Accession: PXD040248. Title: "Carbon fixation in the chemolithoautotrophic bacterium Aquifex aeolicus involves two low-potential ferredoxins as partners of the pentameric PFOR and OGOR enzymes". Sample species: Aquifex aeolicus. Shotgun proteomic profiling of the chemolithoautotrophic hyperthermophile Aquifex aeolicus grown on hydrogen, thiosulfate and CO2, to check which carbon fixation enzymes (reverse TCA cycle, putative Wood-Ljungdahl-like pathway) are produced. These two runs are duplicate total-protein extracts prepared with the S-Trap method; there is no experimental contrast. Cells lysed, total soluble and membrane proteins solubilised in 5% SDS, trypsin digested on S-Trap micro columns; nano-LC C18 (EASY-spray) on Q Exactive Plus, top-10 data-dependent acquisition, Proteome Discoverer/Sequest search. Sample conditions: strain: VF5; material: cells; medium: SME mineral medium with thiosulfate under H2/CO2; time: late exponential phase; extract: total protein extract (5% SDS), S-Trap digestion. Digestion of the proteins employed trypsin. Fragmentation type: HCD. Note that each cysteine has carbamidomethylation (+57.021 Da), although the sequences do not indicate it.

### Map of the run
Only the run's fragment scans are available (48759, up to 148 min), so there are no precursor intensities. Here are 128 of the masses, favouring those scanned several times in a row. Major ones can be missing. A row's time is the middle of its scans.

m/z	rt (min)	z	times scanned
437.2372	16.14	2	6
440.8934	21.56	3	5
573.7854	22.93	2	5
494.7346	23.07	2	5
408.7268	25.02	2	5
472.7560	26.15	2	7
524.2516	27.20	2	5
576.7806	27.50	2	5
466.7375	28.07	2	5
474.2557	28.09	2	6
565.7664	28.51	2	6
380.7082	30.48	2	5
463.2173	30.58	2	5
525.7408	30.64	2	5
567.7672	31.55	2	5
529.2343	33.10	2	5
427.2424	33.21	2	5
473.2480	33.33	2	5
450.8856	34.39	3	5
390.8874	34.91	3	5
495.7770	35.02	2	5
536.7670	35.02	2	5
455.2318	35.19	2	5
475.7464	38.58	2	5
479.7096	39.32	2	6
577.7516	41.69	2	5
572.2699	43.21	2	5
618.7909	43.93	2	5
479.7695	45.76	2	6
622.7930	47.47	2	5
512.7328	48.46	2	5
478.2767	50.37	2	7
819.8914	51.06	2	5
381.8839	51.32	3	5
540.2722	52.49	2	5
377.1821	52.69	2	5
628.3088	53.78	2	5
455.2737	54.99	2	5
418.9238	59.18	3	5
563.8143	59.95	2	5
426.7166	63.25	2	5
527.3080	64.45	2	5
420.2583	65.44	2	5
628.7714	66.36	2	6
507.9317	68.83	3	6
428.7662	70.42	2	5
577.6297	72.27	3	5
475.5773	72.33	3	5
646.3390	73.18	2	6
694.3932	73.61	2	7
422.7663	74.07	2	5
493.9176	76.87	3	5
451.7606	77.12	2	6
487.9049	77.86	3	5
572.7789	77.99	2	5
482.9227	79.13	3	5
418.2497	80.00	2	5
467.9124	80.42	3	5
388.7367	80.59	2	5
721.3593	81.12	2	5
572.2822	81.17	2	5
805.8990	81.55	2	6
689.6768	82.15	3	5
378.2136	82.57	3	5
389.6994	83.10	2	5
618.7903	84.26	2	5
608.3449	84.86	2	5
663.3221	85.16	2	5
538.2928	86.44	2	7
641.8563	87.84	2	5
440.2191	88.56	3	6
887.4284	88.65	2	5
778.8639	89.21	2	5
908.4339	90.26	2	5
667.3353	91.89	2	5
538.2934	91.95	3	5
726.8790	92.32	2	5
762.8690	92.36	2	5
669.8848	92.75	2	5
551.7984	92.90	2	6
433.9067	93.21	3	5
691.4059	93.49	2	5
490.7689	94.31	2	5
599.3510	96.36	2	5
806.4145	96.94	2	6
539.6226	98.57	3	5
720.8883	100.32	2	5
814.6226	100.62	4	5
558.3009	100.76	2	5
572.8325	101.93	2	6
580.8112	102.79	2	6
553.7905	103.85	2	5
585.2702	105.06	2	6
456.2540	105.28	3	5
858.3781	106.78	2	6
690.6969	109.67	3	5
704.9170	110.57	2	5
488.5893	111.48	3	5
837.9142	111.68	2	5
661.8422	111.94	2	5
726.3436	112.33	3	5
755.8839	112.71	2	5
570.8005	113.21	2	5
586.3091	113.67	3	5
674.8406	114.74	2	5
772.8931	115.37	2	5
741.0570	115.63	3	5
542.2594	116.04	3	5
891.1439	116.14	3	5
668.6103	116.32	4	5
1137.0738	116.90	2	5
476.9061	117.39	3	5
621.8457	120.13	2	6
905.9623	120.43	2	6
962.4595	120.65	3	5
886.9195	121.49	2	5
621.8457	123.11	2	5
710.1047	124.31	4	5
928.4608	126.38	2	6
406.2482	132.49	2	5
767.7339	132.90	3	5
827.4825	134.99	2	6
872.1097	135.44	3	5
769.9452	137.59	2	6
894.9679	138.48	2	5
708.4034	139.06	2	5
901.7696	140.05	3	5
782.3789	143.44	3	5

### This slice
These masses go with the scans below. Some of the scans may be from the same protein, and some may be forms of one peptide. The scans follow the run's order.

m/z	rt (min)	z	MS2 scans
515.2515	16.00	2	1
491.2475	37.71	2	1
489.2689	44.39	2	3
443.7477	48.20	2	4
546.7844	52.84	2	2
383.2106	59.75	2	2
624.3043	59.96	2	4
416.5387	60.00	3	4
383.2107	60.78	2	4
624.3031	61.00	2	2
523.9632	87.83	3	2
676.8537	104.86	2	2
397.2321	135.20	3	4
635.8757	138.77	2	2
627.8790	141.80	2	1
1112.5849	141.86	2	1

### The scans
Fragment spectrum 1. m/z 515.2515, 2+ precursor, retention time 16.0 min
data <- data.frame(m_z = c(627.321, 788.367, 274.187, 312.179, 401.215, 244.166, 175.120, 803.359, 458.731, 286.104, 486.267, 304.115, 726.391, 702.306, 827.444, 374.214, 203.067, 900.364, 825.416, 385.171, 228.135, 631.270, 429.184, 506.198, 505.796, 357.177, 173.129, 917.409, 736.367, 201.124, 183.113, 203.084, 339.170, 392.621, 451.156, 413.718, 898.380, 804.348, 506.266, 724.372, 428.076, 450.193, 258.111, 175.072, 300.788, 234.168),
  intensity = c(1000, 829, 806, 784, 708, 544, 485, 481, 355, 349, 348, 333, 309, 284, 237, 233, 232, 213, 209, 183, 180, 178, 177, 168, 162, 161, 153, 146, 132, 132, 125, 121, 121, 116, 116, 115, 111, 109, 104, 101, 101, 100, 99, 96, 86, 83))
Annotated peaks:
175.120 → y1 +R
312.179 → y2 +H
627.321 → y5 +LSD
726.391 → y6 +V
827.444 → y7 +T
203.067 → b2 +SD
304.115 → b3 +T
286.104 → b3-H2O
385.171 → b4-H2O
175.072 → a2
Top candidate: SDTVLSDHR
ID confidence: 98%

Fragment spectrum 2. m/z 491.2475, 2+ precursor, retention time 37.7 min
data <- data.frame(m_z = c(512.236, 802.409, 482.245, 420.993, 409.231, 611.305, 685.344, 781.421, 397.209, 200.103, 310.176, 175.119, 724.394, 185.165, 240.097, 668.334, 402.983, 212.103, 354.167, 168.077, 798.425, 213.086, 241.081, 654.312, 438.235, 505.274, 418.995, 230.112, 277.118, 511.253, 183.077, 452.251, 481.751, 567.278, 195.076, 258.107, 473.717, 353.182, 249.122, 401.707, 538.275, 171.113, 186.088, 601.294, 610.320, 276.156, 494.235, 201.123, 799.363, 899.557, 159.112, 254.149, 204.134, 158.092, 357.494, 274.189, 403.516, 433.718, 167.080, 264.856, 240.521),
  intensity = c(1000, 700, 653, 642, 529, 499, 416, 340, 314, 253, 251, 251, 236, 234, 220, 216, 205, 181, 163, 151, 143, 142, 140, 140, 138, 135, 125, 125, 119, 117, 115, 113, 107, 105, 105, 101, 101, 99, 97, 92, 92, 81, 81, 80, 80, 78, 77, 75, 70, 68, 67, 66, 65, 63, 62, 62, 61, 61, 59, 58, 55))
Annotated peaks:
310.176 → y2 +YK
397.209 → y3 +S
512.236 → y4 +N(+0.98)
611.305 → y5 +V
724.394 → y6 +L
258.107 → b2 +QE
240.097 → b2-H2O
241.081 → b2-NH3
353.182 → b3-H2O
354.167 → b3-NH3
452.251 → b4-H2O
567.278 → b5-H2O
654.312 → b6-H2O
230.112 → a2
482.245 → precursor-H2O++
Top candidate: QELVN(+0.98)SYK
ID confidence: 99%

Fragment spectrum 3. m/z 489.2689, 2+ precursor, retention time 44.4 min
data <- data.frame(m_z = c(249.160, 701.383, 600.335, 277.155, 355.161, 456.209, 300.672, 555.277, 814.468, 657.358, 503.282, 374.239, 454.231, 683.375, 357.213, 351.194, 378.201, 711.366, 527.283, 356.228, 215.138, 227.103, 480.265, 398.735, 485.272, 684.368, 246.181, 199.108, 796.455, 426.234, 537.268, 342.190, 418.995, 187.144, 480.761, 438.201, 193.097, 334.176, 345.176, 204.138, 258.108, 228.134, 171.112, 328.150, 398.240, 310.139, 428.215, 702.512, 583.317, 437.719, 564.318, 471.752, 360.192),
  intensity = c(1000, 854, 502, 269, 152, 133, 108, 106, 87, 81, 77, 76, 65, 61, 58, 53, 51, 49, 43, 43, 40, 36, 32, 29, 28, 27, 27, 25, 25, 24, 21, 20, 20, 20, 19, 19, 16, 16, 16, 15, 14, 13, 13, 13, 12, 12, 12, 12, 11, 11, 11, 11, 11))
Annotated peaks:
246.181 → y2 +VK
374.239 → y3 +Q
503.282 → y4 +E
600.335 → y5 +P
300.672 → y5++
701.383 → y6 +T
351.194 → y6++
814.468 → y7 +I
277.155 → b2 +YI
378.201 → b3 +T
356.228 → y3-H2O
357.213 → y3-NH3
485.272 → y4-H2O
683.375 → y6-H2O
342.190 → y6-H2O++
796.455 → y7-H2O
398.735 → y7-H2O++
360.192 → b3-H2O
249.160 → a2
480.265 → precursor-H2O++
171.112 → internal TP-CO
187.144 → internal IT-CO
199.108 → internal TP
215.138 → internal IT
227.103 → internal PE
228.134 → internal QV
258.108 → internal EQ
310.139 → internal TPE-H2O
328.150 → internal TPE
355.161 → internal PEQ
454.231 → internal PEQV
456.209 → internal TPEQ
Top candidate: YITPEQVK
ID confidence: 99%

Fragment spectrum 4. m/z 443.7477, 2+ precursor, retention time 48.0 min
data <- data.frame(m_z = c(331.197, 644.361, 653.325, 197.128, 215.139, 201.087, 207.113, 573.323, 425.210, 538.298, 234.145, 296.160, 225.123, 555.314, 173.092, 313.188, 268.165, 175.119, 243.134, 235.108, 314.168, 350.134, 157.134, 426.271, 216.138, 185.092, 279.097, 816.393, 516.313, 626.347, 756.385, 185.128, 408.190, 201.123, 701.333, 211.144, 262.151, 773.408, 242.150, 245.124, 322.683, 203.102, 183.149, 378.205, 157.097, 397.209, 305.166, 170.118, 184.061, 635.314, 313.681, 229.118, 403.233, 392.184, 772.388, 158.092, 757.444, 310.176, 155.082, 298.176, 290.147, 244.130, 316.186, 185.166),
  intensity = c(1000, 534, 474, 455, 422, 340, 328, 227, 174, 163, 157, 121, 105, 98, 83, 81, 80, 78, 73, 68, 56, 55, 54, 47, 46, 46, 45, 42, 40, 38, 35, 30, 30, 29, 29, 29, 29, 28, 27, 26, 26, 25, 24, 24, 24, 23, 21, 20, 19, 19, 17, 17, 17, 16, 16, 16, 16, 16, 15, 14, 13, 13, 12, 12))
Annotated peaks:
234.145 → y2 +SK
331.197 → y3 +P
573.323 → y5 +EL
644.361 → y6 +A
322.683 → y6++
757.444 → y7 +L
243.134 → b2 +EL
314.168 → b3 +A
313.188 → y3-H2O
426.271 → y4-H2O
555.314 → y5-H2O
626.347 → y6-H2O
313.681 → y6-H2O++
225.123 → b2-H2O
296.160 → b3-H2O
215.139 → a2
157.097 → internal PS-CO
157.134 → internal LA-CO
173.092 → internal AE-CO
183.149 → internal LP-CO
185.092 → internal PS
185.128 → internal LA
201.087 → internal AE
211.144 → internal LP
298.176 → internal LPS
Top candidate: ELAELPSK
ID confidence: 99%

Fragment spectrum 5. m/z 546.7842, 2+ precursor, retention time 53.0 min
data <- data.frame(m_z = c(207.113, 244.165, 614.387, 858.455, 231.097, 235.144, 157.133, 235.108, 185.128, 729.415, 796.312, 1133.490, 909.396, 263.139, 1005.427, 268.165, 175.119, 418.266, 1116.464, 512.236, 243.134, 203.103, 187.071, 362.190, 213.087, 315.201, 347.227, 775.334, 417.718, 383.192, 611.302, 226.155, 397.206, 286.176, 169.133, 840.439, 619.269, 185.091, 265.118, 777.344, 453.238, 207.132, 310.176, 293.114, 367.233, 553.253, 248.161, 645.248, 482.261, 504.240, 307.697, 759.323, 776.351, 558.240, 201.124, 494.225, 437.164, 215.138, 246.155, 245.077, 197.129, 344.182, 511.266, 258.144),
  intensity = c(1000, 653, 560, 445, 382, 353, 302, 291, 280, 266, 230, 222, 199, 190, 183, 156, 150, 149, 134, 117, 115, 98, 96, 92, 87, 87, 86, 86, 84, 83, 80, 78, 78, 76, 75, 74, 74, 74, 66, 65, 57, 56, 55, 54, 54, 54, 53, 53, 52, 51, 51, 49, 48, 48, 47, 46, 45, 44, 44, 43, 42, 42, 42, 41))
Annotated peaks:
248.161 → y2 +TK
347.227 → y3 +V
418.266 → y4 +A
614.387 → y6 +PV
307.697 → y6++
729.415 → y7 +D
858.455 → y8 +E
511.266 → y9++ +Y
235.108 → b2 +AY
840.439 → y8-H2O
207.113 → a2
268.165 → internal PVA
367.233 → internal PVAV
383.192 → internal DPVA
Top candidate: AYEDPVAVTK
ID confidence: 99%

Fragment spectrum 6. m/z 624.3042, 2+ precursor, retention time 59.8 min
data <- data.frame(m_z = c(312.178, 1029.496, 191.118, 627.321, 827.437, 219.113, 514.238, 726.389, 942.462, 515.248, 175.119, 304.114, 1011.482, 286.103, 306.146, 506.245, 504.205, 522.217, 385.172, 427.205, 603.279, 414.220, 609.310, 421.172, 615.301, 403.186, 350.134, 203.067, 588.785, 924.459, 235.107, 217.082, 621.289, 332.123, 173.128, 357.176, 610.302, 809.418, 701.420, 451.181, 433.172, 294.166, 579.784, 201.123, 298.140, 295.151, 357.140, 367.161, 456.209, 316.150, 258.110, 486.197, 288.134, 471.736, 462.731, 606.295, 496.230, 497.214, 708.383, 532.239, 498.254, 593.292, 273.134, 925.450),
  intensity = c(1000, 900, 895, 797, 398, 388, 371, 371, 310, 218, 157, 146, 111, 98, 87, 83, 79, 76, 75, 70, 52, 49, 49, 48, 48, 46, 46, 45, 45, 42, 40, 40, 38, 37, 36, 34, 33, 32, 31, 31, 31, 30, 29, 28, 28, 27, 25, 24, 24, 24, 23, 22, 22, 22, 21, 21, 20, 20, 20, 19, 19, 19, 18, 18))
Relative to scan 1, the neutral mass is about 218.11 Da heavier. Shared peaks include scan 1's y1, y2, y5, y6 and y7. Shifted by that mass: scan 1's b2 to 421.172 (b4 here), b3 to 522.217 (b5 here).
Annotated peaks:
175.119 → y1 +R
312.178 → y2 +H
427.205 → y3 +D
514.238 → y4 +S
627.321 → y5 +L
726.389 → y6 +V
827.437 → y7 +T
414.220 → y7++
942.462 → y8 +D
471.736 → y8++
1029.496 → y9 +S
515.248 → y9++
588.785 → y10++ +F
219.113 → b2 +AF
306.146 → b3 +S
421.172 → b4 +D
522.217 → b5 +T
621.289 → b6 +V
294.166 → y2-H2O
295.151 → y2-NH3
496.230 → y4-H2O
497.214 → y4-NH3
609.310 → y5-H2O
708.383 → y6-H2O
924.459 → y8-H2O
462.731 → y8-H2O++
1011.482 → y9-H2O
506.245 → y9-H2O++
579.784 → y10-H2O++
288.134 → b3-H2O
504.205 → b5-H2O
603.279 → b6-H2O
191.118 → a2
593.292 → a6
615.301 → precursor-H2O++
173.128 → internal TV-CO
201.123 → internal TV
203.067 → internal SD
217.082 → internal DT
235.107 → internal FS
286.103 → internal SDT-H2O
298.140 → internal DTV-H2O
304.114 → internal SDT
316.150 → internal DTV
332.123 → internal FSD-H2O
350.134 → internal FSD
451.181 → internal FSDT
Top candidate: AFSDTVLSDHR
ID confidence: 99%

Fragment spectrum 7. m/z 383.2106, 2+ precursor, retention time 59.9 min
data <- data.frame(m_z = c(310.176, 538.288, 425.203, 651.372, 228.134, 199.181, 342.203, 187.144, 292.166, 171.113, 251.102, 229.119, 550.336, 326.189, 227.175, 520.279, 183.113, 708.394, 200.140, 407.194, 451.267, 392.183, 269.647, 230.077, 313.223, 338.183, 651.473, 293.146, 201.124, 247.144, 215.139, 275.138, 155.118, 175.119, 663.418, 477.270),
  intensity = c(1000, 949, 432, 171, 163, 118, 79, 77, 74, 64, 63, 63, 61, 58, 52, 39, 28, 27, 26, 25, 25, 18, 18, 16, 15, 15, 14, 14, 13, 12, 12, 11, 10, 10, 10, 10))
Annotated peaks:
310.176 → y2 +YK
425.203 → y3 +D
538.288 → y4 +L
269.647 → y4++
651.372 → y5 +L
326.189 → y5++
708.394 → y6 +G
228.134 → b3 +GGL
292.166 → y2-H2O
293.146 → y2-NH3
407.194 → y3-H2O
520.279 → y4-H2O
200.140 → a3
171.113 → internal GL
199.181 → internal LL-CO
201.124 → internal LD-CO
227.175 → internal LL
229.119 → internal LD
342.203 → internal LLD
392.183 → internal LDY
Top candidate: GGLLDYK
ID confidence: 99%

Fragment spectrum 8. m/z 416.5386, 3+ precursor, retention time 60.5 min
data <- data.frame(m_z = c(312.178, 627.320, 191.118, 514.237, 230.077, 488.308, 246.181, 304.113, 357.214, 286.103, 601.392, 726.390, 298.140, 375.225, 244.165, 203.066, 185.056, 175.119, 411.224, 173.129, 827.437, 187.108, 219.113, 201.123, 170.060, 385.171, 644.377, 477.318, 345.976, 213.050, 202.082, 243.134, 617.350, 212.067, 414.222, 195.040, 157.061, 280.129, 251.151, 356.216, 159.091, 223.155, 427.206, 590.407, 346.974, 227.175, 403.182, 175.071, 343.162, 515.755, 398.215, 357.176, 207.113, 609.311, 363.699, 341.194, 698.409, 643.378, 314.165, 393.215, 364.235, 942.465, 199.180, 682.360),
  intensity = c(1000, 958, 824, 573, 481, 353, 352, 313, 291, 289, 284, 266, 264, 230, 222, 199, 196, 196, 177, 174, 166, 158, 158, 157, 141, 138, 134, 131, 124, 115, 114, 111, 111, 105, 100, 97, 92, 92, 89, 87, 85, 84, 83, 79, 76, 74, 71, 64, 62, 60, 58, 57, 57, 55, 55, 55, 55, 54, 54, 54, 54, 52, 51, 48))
Same neutral mass as scan 6, at another charge. Shared peaks include that scan's y2, y3, y4, y5, y6, y7, y7++ and y8.
Annotated peaks:
175.119 → y1 +R
312.178 → y2 +H
427.206 → y3 +D
514.237 → y4 +S
627.320 → y5 +L
314.165 → y5++
726.390 → y6 +V
363.699 → y6++
827.437 → y7 +T
414.222 → y7++
942.465 → y8 +D
219.113 → b2 +AF
609.311 → y5-H2O
191.118 → a2
286.103 → internal SDT-H2O
304.113 → internal SDT
403.182 → internal SDTV
Top candidate: AFSDTVLSDHR
ID confidence: 99%
Another precursor seems to contribute: DNLLEVK (2+, m/z 415.73): b2 230.077, y2 246.181, b3 343.162, y3 375.225, y4 488.308, y5 601.392

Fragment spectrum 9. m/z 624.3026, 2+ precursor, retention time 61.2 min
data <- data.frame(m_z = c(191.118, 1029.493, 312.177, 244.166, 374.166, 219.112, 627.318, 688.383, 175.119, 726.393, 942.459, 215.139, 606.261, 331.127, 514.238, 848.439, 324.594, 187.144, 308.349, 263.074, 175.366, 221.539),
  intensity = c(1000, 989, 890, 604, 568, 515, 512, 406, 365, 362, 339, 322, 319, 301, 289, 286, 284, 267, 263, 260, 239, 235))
The same precursor as scan 6. The peaks in common include that scan's b2, y1, y2, y4, y5, y6, y8 and y9.
Annotated peaks:
175.119 → y1 +R
312.177 → y2 +H
514.238 → y4 +SD
627.318 → y5 +L
726.393 → y6 +V
942.459 → y8 +DT
1029.493 → y9 +S
219.112 → b2 +AF
191.118 → a2
Top candidate: AFSDTVLSDHR
ID confidence: 99%

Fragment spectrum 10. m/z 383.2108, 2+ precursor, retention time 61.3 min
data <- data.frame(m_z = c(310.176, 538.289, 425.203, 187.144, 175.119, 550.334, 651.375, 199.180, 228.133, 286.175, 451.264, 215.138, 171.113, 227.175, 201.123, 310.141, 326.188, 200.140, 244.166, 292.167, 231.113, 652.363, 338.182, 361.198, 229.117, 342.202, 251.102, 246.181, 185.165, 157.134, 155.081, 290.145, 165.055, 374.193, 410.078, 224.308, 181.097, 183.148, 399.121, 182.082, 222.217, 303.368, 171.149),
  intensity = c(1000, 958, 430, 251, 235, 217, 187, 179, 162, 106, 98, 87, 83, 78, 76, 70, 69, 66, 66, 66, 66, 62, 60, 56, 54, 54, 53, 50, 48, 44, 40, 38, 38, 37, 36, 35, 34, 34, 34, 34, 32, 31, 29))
Same precursor as scan 7. The peaks in common include that scan's b3, y2, y3, y4, y5 and y5++.
Annotated peaks:
310.176 → y2 +YK
425.203 → y3 +D
538.289 → y4 +L
651.375 → y5 +L
326.188 → y5++
228.133 → b3 +GGL
292.167 → y2-H2O
200.140 → a3
171.113 → internal GL
199.180 → internal LL-CO
201.123 → internal LD-CO
227.175 → internal LL
229.117 → internal LD
342.202 → internal LLD
Top candidate: GGLLDYK
ID confidence: 98%

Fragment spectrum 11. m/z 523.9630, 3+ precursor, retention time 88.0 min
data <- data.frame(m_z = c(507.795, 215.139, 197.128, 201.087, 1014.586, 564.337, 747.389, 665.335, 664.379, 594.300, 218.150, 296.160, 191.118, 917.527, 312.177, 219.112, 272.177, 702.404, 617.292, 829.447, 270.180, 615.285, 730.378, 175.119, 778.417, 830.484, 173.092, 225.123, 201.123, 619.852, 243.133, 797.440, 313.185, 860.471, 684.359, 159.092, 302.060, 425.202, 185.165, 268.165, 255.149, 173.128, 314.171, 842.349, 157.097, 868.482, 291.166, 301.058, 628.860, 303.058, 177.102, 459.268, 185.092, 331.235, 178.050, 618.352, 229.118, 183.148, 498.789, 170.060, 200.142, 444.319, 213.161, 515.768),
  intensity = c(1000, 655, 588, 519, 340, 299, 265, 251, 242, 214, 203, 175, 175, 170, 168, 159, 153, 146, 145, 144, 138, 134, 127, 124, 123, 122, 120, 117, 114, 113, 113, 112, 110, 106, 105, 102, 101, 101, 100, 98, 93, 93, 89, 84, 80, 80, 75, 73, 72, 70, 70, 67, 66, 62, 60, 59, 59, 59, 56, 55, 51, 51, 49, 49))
Against scan 4, the neutral mass is about 683.39 Da heavier. Recurring here: that scan's b2 and b3. Shifted by that mass, divided by the ion's charge: that scan's y2 to 917.527 (y8 here), y3 to 1014.586 (y9 here), y6++ to 664.379 (y12++ here).
Annotated peaks:
218.150 → y2 +AK
331.235 → y3 +I
444.319 → y4 +L
702.404 → y6 +EE
917.527 → y8 +SK
459.268 → y8++
1014.586 → y9 +P
507.795 → y9++
564.337 → y10++ +L
628.860 → y11++ +E
664.379 → y12++ +A
243.133 → b2 +EL
314.171 → b3 +A
868.482 → b8
201.123 → y2-NH3
498.789 → y9-H2O++
619.852 → y11-H2O++
225.123 → b2-H2O
296.160 → b3-H2O
425.202 → b4-H2O
215.139 → a2
157.097 → internal PS-CO
173.092 → internal AE-CO
185.092 → internal PS
201.087 → internal AE
313.185 → internal PSK
684.359 → internal PSKEEL
Top candidate: ELAELPSKEELIAK
ID confidence: 99%

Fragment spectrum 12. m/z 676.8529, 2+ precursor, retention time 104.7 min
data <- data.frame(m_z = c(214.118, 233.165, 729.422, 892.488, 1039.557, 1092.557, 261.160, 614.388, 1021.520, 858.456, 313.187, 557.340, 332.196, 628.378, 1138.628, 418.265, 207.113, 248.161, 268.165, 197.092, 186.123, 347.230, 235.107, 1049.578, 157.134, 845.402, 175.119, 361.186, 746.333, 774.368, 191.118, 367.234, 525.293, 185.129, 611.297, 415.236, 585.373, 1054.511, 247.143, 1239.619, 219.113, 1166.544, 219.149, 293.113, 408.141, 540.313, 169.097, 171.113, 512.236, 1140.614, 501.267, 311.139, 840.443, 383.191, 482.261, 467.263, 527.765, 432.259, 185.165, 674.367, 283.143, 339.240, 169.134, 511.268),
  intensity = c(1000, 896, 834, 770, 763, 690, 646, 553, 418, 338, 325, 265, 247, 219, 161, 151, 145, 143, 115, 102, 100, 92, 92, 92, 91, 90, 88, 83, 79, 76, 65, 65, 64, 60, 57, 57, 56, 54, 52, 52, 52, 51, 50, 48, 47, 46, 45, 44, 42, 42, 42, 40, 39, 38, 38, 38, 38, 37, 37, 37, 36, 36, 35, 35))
Relative to scan 5, this peptide measures about 260.14 Da heavier. Recurring here: scan 5's y2, y3, y4, y6, y8 and y9++.
Annotated peaks:
248.161 → y2 +TK
347.230 → y3 +V
418.265 → y4 +A
614.388 → y6 +PV
858.456 → y8 +ED
1021.520 → y9 +Y
511.268 → y9++
1092.557 → y10 +A
1239.619 → y11 +F
261.160 → b2 +LF
332.196 → b3 +A
840.443 → y8-H2O
233.165 → a2
171.113 → internal VA
191.118 → internal FA-CO
207.113 → internal AY-CO
219.113 → internal FA
235.107 → internal AY
268.165 → internal PVA
293.113 → internal YE
367.234 → internal PVAV
383.191 → internal DPVA
408.141 → internal YED
Top candidate: LFAYEDPVAVTK
ID confidence: 90%

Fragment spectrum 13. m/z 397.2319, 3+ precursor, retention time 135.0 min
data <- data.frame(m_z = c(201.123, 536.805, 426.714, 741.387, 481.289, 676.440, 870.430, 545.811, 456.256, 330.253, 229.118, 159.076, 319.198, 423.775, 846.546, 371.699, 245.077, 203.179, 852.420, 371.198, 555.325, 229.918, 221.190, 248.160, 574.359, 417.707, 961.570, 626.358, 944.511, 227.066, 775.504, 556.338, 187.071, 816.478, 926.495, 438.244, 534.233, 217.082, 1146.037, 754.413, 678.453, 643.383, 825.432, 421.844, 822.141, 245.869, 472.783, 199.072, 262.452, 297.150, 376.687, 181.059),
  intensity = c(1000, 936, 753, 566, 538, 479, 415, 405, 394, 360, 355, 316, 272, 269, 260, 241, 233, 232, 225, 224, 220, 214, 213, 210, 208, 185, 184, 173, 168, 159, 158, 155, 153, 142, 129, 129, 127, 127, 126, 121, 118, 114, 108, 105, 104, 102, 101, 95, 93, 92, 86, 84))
Annotated peaks: nothing assigned
Top candidate: unassigned

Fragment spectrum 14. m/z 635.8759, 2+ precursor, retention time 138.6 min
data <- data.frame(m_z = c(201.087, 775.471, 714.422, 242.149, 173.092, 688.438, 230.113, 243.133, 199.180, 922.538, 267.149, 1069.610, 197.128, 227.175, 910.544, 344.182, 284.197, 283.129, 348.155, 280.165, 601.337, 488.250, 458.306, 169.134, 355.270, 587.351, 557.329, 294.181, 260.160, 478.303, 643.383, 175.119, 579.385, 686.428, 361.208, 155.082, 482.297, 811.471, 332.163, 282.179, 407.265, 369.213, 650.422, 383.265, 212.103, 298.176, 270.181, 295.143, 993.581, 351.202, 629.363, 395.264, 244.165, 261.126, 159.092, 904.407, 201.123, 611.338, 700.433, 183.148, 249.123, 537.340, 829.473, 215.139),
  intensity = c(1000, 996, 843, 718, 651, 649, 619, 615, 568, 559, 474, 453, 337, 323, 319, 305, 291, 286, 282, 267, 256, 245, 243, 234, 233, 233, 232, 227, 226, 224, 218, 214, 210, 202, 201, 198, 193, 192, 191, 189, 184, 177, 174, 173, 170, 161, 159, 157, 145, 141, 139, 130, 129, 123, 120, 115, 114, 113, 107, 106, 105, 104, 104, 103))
Annotated peaks:
260.160 → y2 +QL
361.208 → y3 +T
557.329 → y5 +PV
227.175 → b2 +LL
284.197 → b3 +G
383.265 → b4 +V
643.383 → b6 +LM(+15.99)
714.422 → b7 +A
811.471 → b8 +P
910.544 → b9 +V
242.149 → y2-H2O
243.133 → y2-NH3
344.182 → y3-NH3
611.338 → y6-NH3
579.385 → b6-CH4SO
650.422 → b7-CH4SO
993.581 → b10-H2O
199.180 → a2
355.270 → a4
686.428 → a7
270.181 → internal LGV
280.165 → internal PVT-H2O
298.176 → internal PVT
332.163 → internal LM(+15.99)A
369.213 → internal APVT
Top candidate: LLGVLM(+15.99)APVTQL
ID confidence: 99%

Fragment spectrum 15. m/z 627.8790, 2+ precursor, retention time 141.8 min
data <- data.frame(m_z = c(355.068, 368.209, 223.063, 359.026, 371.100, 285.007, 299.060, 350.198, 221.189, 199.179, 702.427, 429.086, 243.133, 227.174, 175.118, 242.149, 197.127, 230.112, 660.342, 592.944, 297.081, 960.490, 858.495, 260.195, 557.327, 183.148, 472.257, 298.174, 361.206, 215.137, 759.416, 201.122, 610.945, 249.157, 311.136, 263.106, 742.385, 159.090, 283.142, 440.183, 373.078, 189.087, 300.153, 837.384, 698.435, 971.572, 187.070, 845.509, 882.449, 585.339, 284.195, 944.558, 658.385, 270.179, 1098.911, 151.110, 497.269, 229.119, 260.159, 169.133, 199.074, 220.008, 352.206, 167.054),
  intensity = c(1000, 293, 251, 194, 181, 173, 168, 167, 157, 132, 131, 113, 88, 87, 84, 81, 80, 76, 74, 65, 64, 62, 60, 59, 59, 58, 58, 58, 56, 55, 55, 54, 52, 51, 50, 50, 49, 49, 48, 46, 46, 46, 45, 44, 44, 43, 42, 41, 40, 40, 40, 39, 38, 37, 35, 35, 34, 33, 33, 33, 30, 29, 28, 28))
Relative to scan 14, the neutral mass is about 15.99 Da lighter. Shared peaks include that scan's b2, b3, y2, y3 and y5. Moved by the same mass: scan 14's b7 to 698.435.
Annotated peaks:
260.159 → y2 +QL
361.206 → y3 +T
557.327 → y5 +PV
759.416 → y7 +MA
227.174 → b2 +LL
284.195 → b3 +G
698.435 → b7
242.149 → y2-H2O
243.133 → y2-NH3
742.385 → y7-NH3
199.179 → a2
Top candidate: LLGVLMAPVTQL
ID confidence: 80%

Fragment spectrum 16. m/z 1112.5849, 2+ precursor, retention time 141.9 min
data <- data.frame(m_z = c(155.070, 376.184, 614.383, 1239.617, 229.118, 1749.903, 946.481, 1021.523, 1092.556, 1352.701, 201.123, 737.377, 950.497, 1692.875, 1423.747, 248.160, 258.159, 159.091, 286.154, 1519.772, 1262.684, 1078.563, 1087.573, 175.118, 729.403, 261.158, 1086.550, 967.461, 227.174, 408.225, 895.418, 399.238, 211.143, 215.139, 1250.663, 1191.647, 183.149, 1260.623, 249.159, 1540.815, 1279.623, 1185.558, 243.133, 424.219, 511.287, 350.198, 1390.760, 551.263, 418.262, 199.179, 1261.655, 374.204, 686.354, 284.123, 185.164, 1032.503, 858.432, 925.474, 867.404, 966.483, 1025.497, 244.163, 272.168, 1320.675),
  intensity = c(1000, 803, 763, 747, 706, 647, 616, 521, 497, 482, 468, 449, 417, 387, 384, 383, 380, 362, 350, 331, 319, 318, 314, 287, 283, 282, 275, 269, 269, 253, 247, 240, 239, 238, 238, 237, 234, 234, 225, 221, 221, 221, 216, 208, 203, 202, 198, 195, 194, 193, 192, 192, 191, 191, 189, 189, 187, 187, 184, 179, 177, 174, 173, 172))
Relative to scan 12, the neutral mass is about 871.46 Da heavier. Shared peaks include that scan's y2, y4, y6, y9, y10 and y11.
Annotated peaks:
248.160 → y2 +TK
418.262 → y4 +AV
614.383 → y6 +PV
729.403 → y7 +D
1021.523 → y9 +YE
1092.556 → y10 +A
1239.617 → y11 +F
1352.701 → y12 +L
1423.747 → y13 +A
1692.875 → y16 +PTA
1749.903 → y17 +G
229.118 → b2 +DI
376.184 → b3 +F
201.123 → a2
Top candidate: DIFVGPTAALFAYEDPVAVTK
ID confidence: 99%

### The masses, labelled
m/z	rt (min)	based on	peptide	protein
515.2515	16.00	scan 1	SDTVLSDHR	rplJ
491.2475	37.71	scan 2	QELVN(+0.98)SYK	rplJ
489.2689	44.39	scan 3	YITPEQVK	rplJ
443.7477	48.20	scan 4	ELAELPSK	rplJ
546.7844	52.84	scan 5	AYEDPVAVTK	rplJ
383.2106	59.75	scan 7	GGLLDYK	rplJ
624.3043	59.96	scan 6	AFSDTVLSDHR	rplJ
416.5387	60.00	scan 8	AFSDTVLSDHR	rplJ
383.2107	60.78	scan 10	GGLLDYK	rplJ
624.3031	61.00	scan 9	AFSDTVLSDHR	rplJ
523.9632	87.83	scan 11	ELAELPSKEELIAK	rplJ
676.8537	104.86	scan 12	LFAYEDPVAVTK	rplJ
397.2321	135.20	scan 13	no label	-
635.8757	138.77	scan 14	LLGVLM(+15.99)APVTQL	rplJ
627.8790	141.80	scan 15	LLGVLMAPVTQL (uncertain)	rplJ, if the peptide is right
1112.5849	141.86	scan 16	DIFVGPTAALFAYEDPVAVTK	rplJ

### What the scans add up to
- Scans 1, 2, 3, 4, 5, 6, 7, 8, 9, 10, 11, 12, 14 and 16: 11 peptides of Large ribosomal subunit protein uL10 (rplJ, O67760). These scans cover residues 26-33, 81-112 and 132-172 of its 199 residues. Scan 15 may belong here too.